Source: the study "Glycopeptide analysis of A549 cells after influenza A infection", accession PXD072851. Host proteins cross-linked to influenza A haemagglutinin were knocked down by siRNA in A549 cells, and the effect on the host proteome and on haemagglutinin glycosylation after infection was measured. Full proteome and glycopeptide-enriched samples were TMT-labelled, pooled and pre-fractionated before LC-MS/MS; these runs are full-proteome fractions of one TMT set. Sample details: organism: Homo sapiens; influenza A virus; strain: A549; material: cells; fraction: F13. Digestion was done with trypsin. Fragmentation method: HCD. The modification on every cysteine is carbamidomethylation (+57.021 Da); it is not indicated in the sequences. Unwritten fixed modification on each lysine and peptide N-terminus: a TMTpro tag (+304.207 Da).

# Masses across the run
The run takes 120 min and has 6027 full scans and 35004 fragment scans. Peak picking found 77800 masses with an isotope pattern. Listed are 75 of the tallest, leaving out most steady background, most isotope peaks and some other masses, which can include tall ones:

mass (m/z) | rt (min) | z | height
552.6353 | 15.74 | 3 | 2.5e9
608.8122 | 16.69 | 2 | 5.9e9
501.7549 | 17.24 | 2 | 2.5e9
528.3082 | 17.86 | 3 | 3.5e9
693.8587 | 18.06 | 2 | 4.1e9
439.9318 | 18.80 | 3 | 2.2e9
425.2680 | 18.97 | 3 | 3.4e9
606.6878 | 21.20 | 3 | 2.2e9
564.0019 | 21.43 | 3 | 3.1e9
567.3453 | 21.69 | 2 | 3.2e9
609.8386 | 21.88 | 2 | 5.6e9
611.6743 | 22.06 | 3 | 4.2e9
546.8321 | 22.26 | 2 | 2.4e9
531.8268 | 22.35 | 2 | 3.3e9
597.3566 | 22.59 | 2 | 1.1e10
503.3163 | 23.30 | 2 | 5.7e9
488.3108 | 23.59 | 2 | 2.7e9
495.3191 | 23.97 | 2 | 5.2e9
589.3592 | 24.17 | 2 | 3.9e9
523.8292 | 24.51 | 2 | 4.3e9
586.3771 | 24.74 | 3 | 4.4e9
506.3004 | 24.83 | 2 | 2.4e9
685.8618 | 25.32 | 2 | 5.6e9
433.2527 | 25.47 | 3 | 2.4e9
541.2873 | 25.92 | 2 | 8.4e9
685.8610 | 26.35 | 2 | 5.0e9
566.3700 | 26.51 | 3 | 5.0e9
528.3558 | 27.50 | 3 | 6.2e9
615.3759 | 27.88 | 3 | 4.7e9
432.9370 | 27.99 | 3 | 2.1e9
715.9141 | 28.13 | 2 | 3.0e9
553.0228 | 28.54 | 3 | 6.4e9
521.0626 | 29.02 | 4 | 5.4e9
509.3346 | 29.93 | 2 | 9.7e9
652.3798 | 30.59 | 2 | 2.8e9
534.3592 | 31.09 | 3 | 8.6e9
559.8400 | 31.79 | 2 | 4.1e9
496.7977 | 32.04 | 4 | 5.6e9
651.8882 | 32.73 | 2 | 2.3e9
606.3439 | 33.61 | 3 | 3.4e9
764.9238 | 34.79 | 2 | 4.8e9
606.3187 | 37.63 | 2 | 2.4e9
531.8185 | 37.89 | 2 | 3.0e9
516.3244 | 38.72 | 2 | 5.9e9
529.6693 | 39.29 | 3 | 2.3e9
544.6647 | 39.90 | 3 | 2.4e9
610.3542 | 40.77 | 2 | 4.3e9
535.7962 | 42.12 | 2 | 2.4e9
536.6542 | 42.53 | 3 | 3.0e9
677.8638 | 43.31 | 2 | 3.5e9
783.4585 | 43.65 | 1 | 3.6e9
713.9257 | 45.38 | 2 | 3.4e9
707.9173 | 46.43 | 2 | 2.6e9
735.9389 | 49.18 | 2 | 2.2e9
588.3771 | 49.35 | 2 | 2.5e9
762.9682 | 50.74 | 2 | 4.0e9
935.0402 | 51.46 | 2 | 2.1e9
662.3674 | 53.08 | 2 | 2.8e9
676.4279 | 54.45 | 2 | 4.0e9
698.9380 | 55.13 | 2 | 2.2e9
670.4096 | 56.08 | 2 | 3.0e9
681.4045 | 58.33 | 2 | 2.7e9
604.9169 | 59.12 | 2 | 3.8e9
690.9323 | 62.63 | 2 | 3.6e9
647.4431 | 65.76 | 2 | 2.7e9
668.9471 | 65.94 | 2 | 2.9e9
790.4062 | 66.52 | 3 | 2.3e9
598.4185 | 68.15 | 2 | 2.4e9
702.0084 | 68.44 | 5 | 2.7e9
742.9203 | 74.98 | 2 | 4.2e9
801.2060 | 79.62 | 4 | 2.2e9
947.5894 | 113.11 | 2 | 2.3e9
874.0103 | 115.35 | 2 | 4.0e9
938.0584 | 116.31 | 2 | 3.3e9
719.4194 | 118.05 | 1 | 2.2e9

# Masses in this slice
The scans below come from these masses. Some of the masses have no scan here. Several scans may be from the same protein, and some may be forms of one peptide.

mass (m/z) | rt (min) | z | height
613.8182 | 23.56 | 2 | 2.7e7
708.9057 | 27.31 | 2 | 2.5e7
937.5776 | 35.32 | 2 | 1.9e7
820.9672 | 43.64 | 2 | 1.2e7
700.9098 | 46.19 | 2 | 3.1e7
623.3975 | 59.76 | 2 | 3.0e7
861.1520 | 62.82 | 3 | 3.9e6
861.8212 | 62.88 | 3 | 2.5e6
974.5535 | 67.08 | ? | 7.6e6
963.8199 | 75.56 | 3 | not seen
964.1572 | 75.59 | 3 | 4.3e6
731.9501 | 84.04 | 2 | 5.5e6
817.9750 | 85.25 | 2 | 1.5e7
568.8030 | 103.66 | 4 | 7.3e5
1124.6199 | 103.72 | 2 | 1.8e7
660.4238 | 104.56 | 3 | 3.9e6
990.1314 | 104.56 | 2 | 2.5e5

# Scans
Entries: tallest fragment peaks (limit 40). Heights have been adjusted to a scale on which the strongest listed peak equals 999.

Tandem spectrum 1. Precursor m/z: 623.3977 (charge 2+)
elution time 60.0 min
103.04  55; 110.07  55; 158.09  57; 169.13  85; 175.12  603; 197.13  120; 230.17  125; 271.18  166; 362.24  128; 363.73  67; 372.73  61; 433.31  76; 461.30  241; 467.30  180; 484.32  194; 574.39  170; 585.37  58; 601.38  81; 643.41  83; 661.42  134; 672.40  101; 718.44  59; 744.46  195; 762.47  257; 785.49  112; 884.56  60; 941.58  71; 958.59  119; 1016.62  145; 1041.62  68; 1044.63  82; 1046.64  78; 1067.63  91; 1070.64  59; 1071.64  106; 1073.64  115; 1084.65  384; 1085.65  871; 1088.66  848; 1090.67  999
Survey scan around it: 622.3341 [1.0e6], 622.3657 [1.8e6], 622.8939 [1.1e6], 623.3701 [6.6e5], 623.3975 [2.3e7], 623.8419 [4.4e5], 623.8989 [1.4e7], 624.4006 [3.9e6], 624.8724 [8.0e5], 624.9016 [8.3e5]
Peak assignments: 175.12 [y1], 484.32 [y4], 585.37 [y5], 672.40 [y6], 785.49 [y7], 884.56 [y8], 362.24 [b1], 461.30 [b2], 574.39 [b3], 661.42 [b4], 762.47 [b5], 958.59 [b7], 158.09 [y1-NH3], 271.18 [y2-NH3], 467.30 [y4-NH3], 643.41 [b4-H2O], 744.46 [b5-H2O], 433.31 [a2]
Candidates:
1. GVISTPVIR | almost certain
Source protein: Constitutive coactivator of PPAR-gamma-like protein 1 (FAM120A, Q9NZB2)

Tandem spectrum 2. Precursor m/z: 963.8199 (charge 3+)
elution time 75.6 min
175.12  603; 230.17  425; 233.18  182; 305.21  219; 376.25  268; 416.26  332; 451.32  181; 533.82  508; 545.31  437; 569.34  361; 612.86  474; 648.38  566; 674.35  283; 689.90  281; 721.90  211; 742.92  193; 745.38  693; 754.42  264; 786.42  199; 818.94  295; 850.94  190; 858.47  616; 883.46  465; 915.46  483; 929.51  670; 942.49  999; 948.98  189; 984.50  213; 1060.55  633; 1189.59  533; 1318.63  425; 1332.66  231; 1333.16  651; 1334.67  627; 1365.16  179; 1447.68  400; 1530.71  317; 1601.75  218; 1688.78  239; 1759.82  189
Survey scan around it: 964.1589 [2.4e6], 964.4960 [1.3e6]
Peak assignments: 175.12 [y1], 416.26 [y3], 545.31 [y4], 674.35 [y5], 745.38 [y6], 858.47 [y7], 929.51 [y8], 1060.55 [y9], 1189.59 [y10], 1318.63 [y11], 1447.68 [y12], 376.25 [b1], 533.82 [b4 2+], 569.34 [b5 2+], 612.86 [b6 2+], 648.38 [b7 2+], 721.90 [b8 2+], 786.42 [b9 2+], 850.94 [b10 2+], 915.46 [b11 2+], 1530.71 [y13-CH4SO], 1601.75 [y14-CH4SO], 1688.78 [y15-CH4SO], 1759.82 [y16-CH4SO], 942.49 [parent-CH4SO 3+], 305.21 [intact tag]
Candidates:
1. AKEEASAM[+15.9949]EEEMALAEEQLR | almost certain
Source protein: Pre-mRNA-splicing factor ATP-dependent RNA helicase PRP16 (DHX38, Q92620)

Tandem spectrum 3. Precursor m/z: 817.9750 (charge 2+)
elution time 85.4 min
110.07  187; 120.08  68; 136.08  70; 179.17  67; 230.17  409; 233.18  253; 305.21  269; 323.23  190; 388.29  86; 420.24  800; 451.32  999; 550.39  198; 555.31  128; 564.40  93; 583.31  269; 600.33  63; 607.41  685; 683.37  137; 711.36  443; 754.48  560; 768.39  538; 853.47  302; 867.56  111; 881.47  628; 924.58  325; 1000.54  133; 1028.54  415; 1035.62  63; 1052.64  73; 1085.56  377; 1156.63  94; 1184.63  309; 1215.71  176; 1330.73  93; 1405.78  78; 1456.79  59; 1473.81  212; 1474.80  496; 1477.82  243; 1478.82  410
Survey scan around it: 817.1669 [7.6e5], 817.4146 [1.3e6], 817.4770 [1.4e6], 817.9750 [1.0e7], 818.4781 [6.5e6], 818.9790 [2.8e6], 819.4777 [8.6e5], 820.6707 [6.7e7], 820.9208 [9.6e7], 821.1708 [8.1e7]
Peak assignments: 451.32 [y1], 550.39 [y2], 607.41 [y3], 754.48 [y4], 867.56 [y5], 924.58 [y6], 1052.64 [y7], 1215.71 [y8], 420.24 [b1], 583.31 [b2], 711.36 [b3], 768.39 [b4], 881.47 [b5], 1028.54 [b6], 1085.56 [b7], 1184.63 [b8], 1035.62 [y7-NH3], 555.31 [a2], 683.37 [a3], 853.47 [a5], 1000.54 [a6], 1156.63 [a8], 120.08 [immonium F], 136.08 [immonium Y], 305.21 [intact tag]
Candidates:
1. DYQGLFGVK | almost certain
Source protein: Actin-binding LIM protein 1 (ABLIM1, O14639)

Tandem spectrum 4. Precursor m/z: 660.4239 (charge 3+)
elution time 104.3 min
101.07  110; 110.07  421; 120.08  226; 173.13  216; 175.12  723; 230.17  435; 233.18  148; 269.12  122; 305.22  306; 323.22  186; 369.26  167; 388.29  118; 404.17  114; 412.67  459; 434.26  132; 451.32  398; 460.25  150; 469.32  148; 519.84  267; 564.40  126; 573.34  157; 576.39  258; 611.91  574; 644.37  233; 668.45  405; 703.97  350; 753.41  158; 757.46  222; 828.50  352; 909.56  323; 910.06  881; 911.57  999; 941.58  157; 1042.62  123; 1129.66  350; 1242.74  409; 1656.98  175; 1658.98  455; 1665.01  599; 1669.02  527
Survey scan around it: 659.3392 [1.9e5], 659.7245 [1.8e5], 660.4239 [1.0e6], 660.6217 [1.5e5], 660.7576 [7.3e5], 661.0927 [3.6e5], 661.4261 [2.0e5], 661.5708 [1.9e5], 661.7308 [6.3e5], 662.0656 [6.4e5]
Peak assignments: 175.12 [y1], 460.25 [y4], 573.34 [y5], 644.37 [y6], 757.46 [y7], 828.50 [y8], 941.58 [y9], 1042.62 [y10], 1129.66 [y11], 1242.74 [y12], 369.26 [b1 2+], 469.32 [b3 2+], 519.84 [b4 2+], 576.39 [b5 2+], 611.91 [b6 2+], 668.45 [b7 2+], 703.97 [b8 2+], 305.22 [intact tag]
Candidates:
1. KLSTIALALGVER | almost certain
Source protein: Serine/threonine-protein phosphatase 2A 65 kDa regulatory subunit A alpha isoform (PPP2R1A, P30153) (or a close relative)

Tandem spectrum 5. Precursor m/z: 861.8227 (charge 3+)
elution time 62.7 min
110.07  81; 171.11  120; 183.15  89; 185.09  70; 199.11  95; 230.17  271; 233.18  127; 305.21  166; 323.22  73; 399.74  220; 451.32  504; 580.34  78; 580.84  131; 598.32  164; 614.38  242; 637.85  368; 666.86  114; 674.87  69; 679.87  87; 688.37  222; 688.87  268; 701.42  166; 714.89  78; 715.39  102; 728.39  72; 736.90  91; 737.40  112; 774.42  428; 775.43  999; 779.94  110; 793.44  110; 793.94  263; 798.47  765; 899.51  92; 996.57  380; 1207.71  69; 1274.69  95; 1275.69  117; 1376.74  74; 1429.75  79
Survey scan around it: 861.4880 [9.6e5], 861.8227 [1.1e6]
Peak assignments: 451.32 [y1], 614.38 [y2], 701.42 [y3], 798.47 [y4], 399.74 [y4 2+], 899.51 [y5], 996.57 [y6], 580.34 [b5 2+], 1274.69 [b6], 637.85 [b6 2+], 688.37 [b7 2+], 736.90 [b8 2+], 793.44 [b9 2+], 728.39 [b8-NH3 2+], 171.11 [int(TP-CO)], 185.09 [int(PS)], 199.11 [int(TP)], 305.21 [intact tag], 580.84 [b5 2+ M+1], 688.87 [b7 2+ M+1], 737.40 [b8 2+ M+1], 793.94 [b9 2+ M+1], 1275.69 [b6 M+1]
Candidates:
1. GKYSDDTPLPTPSYK selected as M+2 | almost certain
Source protein: Pre-mRNA-splicing factor ATP-dependent RNA helicase PRP16 (DHX38, Q92620)

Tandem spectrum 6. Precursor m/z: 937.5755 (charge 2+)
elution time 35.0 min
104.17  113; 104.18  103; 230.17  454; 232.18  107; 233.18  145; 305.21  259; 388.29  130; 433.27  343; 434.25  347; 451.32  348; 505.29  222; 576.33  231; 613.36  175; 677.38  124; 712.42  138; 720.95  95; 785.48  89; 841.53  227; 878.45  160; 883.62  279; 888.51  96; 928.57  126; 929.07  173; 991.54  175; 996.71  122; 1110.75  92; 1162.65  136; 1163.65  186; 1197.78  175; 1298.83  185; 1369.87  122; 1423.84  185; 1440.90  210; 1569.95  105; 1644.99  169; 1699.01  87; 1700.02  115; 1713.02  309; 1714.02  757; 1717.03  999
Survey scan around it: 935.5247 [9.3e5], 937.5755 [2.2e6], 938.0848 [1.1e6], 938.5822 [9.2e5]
Peak assignments: 451.32 [y1], 883.62 [y2], 996.71 [y3], 1110.75 [y4], 1197.78 [y5], 1298.83 [y6], 1369.87 [y7], 1440.90 [y8], 720.95 [y8 2+], 434.25 [b1], 505.29 [b2], 576.33 [b3], 677.38 [b4], 878.45 [b6], 991.54 [b7], 1423.84 [b8], 712.42 [b8 2+], 928.57 [parent-H2O 2+], 929.07 [parent-NH3 2+], 305.21 [intact tag]
Candidates:
1. EAATSNLKK | highly likely
Source protein: Serine/threonine-protein phosphatase 2A 65 kDa regulatory subunit A alpha isoform (PPP2R1A, P30153)

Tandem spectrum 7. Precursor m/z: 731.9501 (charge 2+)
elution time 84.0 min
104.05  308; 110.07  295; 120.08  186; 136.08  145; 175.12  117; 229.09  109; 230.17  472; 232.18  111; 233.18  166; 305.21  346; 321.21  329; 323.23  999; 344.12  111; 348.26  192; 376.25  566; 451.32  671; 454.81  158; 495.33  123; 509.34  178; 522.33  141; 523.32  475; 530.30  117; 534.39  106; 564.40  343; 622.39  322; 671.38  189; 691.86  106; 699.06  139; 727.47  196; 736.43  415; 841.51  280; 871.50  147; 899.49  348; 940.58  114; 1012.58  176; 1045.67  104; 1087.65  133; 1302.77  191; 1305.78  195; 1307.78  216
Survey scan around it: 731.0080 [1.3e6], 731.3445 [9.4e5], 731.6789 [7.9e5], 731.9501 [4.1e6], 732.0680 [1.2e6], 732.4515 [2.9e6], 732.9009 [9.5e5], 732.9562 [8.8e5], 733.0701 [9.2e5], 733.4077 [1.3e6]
Peak assignments: 451.32 [y1], 564.40 [y2], 727.47 [y3], 841.51 [y4], 940.58 [y5], 1087.65 [y6], 376.25 [b1], 523.32 [b2], 622.39 [b3], 736.43 [b4], 899.49 [b5], 1012.58 [b6], 348.26 [a1], 495.33 [a2], 871.50 [a5], 120.08 [immonium F], 136.08 [immonium Y], 305.21 [intact tag]
Candidates:
1. AFVNYLK | almost certain
Source protein: Mediator of RNA polymerase II transcription subunit 31 (MED31, Q9Y3C7)

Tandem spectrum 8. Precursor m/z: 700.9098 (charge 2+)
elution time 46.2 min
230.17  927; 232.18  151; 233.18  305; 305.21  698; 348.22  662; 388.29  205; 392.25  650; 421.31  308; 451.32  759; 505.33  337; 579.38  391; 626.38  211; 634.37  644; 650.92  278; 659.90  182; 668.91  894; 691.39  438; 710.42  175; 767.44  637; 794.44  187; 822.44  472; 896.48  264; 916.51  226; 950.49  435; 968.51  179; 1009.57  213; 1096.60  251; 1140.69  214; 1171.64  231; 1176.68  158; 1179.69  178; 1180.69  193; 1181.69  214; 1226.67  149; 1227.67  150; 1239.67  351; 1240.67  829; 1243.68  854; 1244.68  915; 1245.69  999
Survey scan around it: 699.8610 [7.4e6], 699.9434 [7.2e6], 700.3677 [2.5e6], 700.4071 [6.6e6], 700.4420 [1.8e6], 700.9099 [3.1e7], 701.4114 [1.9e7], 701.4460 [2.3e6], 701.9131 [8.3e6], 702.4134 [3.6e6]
Peak assignments: 451.32 [y1], 579.38 [y2], 710.42 [y3], 767.44 [y4], 896.48 [y5], 1009.57 [y6], 392.25 [b1], 505.33 [b2], 634.37 [b3], 691.39 [b4], 822.44 [b5], 950.49 [b6], 794.44 [a5], 305.21 [intact tag]
Candidates:
1. SLEGMQK | almost certain
Source protein: Anaphase-promoting complex subunit 7 (ANAPC7, Q9UJX3)

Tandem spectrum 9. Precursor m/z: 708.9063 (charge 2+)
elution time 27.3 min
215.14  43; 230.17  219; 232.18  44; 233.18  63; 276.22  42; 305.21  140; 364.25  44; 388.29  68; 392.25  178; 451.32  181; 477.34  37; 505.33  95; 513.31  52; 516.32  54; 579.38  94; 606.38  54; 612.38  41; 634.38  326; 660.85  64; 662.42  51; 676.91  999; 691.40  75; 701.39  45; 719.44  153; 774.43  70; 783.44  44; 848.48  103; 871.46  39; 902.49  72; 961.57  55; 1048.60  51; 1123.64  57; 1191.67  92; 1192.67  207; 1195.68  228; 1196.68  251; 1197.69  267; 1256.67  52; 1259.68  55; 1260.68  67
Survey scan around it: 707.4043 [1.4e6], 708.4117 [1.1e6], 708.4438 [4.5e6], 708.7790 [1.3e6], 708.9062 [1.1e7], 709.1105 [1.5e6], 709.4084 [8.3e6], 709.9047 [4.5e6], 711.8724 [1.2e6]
Compared with scan 8, the neutral mass is about 15.99 Da heavier. Shared peaks include that scan's b1, b2, b3, b4, y1 and y2. Moved by the same mass: that scan's y4 to 783.44.
Peak assignments: 451.32 [y1], 579.38 [y2], 783.44 [y4], 392.25 [b1], 505.33 [b2], 634.38 [b3], 691.40 [b4], 662.42 [y3-CH4SO], 719.44 [y4-CH4SO], 848.48 [y5-CH4SO], 961.57 [y6-CH4SO], 774.43 [b5-CH4SO], 902.49 [b6-CH4SO], 364.25 [a1], 477.34 [a2], 606.38 [a3], 676.91 [parent-CH4SO 2+], 305.21 [intact tag]
Candidates:
1. SLEGM[+15.9949]QK | almost certain
Source protein: Anaphase-promoting complex subunit 7 (ANAPC7, Q9UJX3)

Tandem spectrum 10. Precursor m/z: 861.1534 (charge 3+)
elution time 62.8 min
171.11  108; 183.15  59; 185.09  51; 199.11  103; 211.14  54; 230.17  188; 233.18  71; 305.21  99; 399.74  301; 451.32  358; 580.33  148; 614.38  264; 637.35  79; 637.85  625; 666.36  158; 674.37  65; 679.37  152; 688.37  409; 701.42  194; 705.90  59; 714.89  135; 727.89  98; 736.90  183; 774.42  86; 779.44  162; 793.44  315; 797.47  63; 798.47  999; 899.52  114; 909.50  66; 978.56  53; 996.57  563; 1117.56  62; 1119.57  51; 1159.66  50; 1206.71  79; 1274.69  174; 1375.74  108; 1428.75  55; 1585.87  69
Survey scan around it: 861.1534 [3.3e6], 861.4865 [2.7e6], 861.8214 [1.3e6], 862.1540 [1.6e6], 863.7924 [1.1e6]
Peak assignments: 451.32 [y1], 614.38 [y2], 701.42 [y3], 798.47 [y4], 399.74 [y4 2+], 899.52 [y5], 996.57 [y6], 1206.71 [y8], 1159.66 [b5], 580.33 [b5 2+], 1274.69 [b6], 637.85 [b6 2+], 1375.74 [b7], 688.37 [b7 2+], 736.90 [b8 2+], 1585.87 [b9], 793.44 [b9 2+], 978.56 [y6-H2O], 679.37 [b7-H2O 2+], 727.89 [b8-H2O 2+], 171.11 [int(TP-CO)], 183.15 [int(PL-CO)], 185.09 [int(PS)], 199.11 [int(TP)], 211.14 [int(PL)], 305.21 [intact tag]
Candidates:
1. GKYSDDTPLPTPSYK | almost certain
Source protein: Pre-mRNA-splicing factor ATP-dependent RNA helicase PRP16 (DHX38, Q92620)

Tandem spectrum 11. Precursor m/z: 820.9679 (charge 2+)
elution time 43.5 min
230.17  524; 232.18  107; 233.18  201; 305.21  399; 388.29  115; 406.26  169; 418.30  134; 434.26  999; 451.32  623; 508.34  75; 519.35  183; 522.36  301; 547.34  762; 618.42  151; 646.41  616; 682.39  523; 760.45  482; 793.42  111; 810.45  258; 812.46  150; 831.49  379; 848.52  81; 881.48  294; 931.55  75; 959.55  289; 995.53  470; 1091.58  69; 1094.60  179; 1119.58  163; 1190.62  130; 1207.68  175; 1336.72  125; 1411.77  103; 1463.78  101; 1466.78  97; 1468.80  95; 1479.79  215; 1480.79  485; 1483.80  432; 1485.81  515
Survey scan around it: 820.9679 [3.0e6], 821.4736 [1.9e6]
Peak assignments: 451.32 [y1], 522.36 [y2], 682.39 [y3], 810.45 [y4], 881.48 [y5], 995.53 [y6], 1094.60 [y7], 1207.68 [y8], 434.26 [b1], 547.34 [b2], 646.41 [b3], 760.45 [b4], 831.49 [b5], 959.55 [b6], 1119.58 [b7], 1190.62 [b8], 793.42 [y4-NH3], 406.26 [a1], 519.35 [a2], 618.42 [a3], 931.55 [a6], 1091.58 [a7], 812.46 [parent-NH3 2+], 305.21 [intact tag]
Candidates:
1. ELVNAQCAK | almost certain
Source protein: Mediator of RNA polymerase II transcription subunit 31 (MED31, Q9Y3C7)

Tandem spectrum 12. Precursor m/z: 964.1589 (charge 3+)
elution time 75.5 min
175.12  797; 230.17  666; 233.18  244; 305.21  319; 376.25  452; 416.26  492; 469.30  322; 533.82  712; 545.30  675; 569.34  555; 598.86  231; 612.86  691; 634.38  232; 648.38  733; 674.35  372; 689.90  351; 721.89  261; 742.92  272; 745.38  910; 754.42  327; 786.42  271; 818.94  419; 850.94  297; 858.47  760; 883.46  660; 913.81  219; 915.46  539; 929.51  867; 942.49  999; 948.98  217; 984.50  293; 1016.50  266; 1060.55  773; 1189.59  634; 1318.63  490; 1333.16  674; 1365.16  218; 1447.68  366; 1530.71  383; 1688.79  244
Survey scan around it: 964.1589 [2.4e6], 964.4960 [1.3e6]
Peak assignments: 175.12 [y1], 416.26 [y3], 545.30 [y4], 674.35 [y5], 745.38 [y6], 858.47 [y7], 929.51 [y8], 1060.55 [y9], 1189.59 [y10], 1318.63 [y11], 1447.68 [y12], 376.25 [b1], 469.30 [b3 2+], 533.82 [b4 2+], 569.34 [b5 2+], 612.86 [b6 2+], 648.38 [b7 2+], 721.89 [b8 2+], 786.42 [b9 2+], 850.94 [b10 2+], 915.46 [b11 2+], 1016.50 [b13 2+], 1530.71 [y13-CH4SO], 1688.79 [y15-CH4SO], 942.49 [parent-CH4SO 3+], 305.21 [intact tag]
Candidates:
1. AKEEASAM[+15.9949]EEEMALAEEQLR selected as M+1 | almost certain
Source protein: Pre-mRNA-splicing factor ATP-dependent RNA helicase PRP16 (DHX38, Q92620)

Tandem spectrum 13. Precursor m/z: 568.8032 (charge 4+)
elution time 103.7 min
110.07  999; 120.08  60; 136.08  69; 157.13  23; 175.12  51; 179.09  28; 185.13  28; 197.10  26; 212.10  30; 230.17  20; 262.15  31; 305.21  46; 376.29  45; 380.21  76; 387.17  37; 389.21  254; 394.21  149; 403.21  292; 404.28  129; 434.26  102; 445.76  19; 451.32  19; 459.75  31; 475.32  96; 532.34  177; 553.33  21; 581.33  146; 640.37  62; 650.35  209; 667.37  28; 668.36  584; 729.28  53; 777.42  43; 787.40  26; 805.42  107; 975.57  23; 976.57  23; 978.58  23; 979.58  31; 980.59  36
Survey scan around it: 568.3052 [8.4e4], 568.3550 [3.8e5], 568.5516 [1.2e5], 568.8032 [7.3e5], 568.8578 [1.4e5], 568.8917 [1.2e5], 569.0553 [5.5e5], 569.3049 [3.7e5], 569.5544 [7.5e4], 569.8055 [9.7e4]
Peak assignments: 175.12 [y1], 262.15 [y2], 729.28 [y7], 404.28 [b1], 475.32 [b2], 532.34 [b3], 376.29 [a1], 136.08 [immonium Y], 305.21 [intact tag]
Candidates:
1. VAGPNGYAILLAVPGSSDSR + an aluminium ion in place of three protons (+23.958 Da) (site open) | about even
Source protein: RNA-binding protein 15 (RBM15, Q96T37), if the peptide is right

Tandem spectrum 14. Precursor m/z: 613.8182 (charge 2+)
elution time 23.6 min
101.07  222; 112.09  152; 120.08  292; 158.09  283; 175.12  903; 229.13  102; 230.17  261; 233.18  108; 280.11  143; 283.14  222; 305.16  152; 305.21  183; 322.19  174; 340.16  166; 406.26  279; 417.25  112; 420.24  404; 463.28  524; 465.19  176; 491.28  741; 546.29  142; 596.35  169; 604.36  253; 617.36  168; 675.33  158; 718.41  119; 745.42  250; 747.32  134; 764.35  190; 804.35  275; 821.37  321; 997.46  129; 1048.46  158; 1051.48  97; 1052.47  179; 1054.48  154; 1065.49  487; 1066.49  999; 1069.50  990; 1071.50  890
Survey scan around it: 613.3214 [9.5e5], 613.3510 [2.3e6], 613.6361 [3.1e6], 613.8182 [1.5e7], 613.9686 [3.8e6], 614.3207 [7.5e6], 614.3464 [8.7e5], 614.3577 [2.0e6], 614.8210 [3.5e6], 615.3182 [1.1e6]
Peak assignments: 175.12 [y1], 322.19 [y2], 764.35 [y6], 821.37 [y7], 406.26 [b1], 463.28 [b2], 617.36 [b4], 745.42 [b5], 158.09 [y1-NH3], 305.16 [y2-NH3], 465.19 [y3-NH3], 747.32 [y6-NH3], 804.35 [y7-NH3], 283.14 [int(PGQ)], 340.16 [int(GPGQ)], 101.07 [immonium Q], 112.09 [immonium R-NH3], 120.08 [immonium F], 305.21 [intact tag]
Candidates:
1. TGPGQCFR | almost certain
Source protein: Pre-mRNA-splicing factor ATP-dependent RNA helicase PRP16 (DHX38, Q92620)

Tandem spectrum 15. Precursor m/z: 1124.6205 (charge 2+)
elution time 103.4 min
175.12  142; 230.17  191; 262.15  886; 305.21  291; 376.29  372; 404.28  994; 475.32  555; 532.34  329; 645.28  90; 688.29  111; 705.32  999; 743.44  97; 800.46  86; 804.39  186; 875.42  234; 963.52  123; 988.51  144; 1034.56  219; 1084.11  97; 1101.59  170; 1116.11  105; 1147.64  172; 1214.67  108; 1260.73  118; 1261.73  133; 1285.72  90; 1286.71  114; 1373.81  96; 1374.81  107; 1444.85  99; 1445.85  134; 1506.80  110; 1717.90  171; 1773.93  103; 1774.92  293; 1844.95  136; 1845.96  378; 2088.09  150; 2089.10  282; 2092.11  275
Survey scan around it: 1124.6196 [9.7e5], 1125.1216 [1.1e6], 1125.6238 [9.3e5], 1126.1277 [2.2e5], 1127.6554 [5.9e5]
Peak assignments: 175.12 [y1], 262.15 [y2], 705.32 [y7], 804.39 [y8], 875.42 [y9], 988.51 [y10], 1101.59 [y11], 1214.67 [y12], 1285.72 [y13], 1844.95 [y19], 404.28 [b1], 475.32 [b2], 532.34 [b3], 743.44 [b5], 800.46 [b6], 963.52 [b7], 1034.56 [b8], 1147.64 [b9], 1260.73 [b10], 1373.81 [b11], 1444.85 [b12], 688.29 [y7-NH3], 376.29 [a1], 1116.11 [parent-NH3 2+], 305.21 [intact tag], 1261.73 [b10 M+1], 1374.81 [b11 M+1], 1445.85 [b12 M+1]
Candidates:
1. VAGPNGYAILLAVPGSSDSR | almost certain
Source protein: RNA-binding protein 15 (RBM15, Q96T37)

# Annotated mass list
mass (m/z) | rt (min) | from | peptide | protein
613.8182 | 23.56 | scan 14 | TGPGQCFR | DHX38
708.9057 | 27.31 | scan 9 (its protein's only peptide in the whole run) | SLEGM[+15.9949]QK | ANAPC7 (rests on one peptide)
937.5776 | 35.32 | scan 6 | EAATSNLKK | PPP2R1A
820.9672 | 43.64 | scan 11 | ELVNAQCAK | MED31
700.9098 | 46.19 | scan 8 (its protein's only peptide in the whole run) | SLEGMQK | ANAPC7 (rests on one peptide)
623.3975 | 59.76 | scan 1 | GVISTPVIR | FAM120A
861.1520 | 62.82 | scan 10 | GKYSDDTPLPTPSYK | DHX38
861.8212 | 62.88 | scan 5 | GKYSDDTPLPTPSYK selected as M+2 | DHX38
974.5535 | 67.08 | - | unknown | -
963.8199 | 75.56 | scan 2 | AKEEASAM[+15.9949]EEEMALAEEQLR | DHX38
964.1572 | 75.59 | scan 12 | AKEEASAM[+15.9949]EEEMALAEEQLR selected as M+1 | DHX38
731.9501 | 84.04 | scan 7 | AFVNYLK | MED31
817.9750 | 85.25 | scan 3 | DYQGLFGVK | ABLIM1
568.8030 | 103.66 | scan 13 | VAGPNGYAILLAVPGSSDSR, carrying an aluminium ion in place of three protons (+23.958 Da) at an undetermined site (only a guess) | RBM15, if the peptide is right
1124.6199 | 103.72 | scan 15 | VAGPNGYAILLAVPGSSDSR | RBM15
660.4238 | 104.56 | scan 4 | KLSTIALALGVER | PPP2R1A (or a close relative)
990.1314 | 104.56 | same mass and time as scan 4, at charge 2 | KLSTIALALGVER | PPP2R1A (or a close relative)

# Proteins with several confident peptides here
- Scans 2, 5, 10, 12 and 14: 3 peptides of Pre-mRNA-splicing factor ATP-dependent RNA helicase PRP16 (DHX38, Q92620). These scans cover residues 259-273, 860-867 and 1165-1184 of its 1227 residues.
- Scans 4 and 6: 2 peptides of Serine/threonine-protein phosphatase 2A 65 kDa regulatory subunit A alpha isoform (PPP2R1A, P30153). These scans cover residues 34-46 and 460-468 of its 589 residues. 1 of the peptides could also come from a close relative.
- Scans 7 and 11: 2 peptides of Mediator of RNA polymerase II transcription subunit 31 (MED31, Q9Y3C7). These scans cover residues 47-53 and 87-95 of its 131 residues.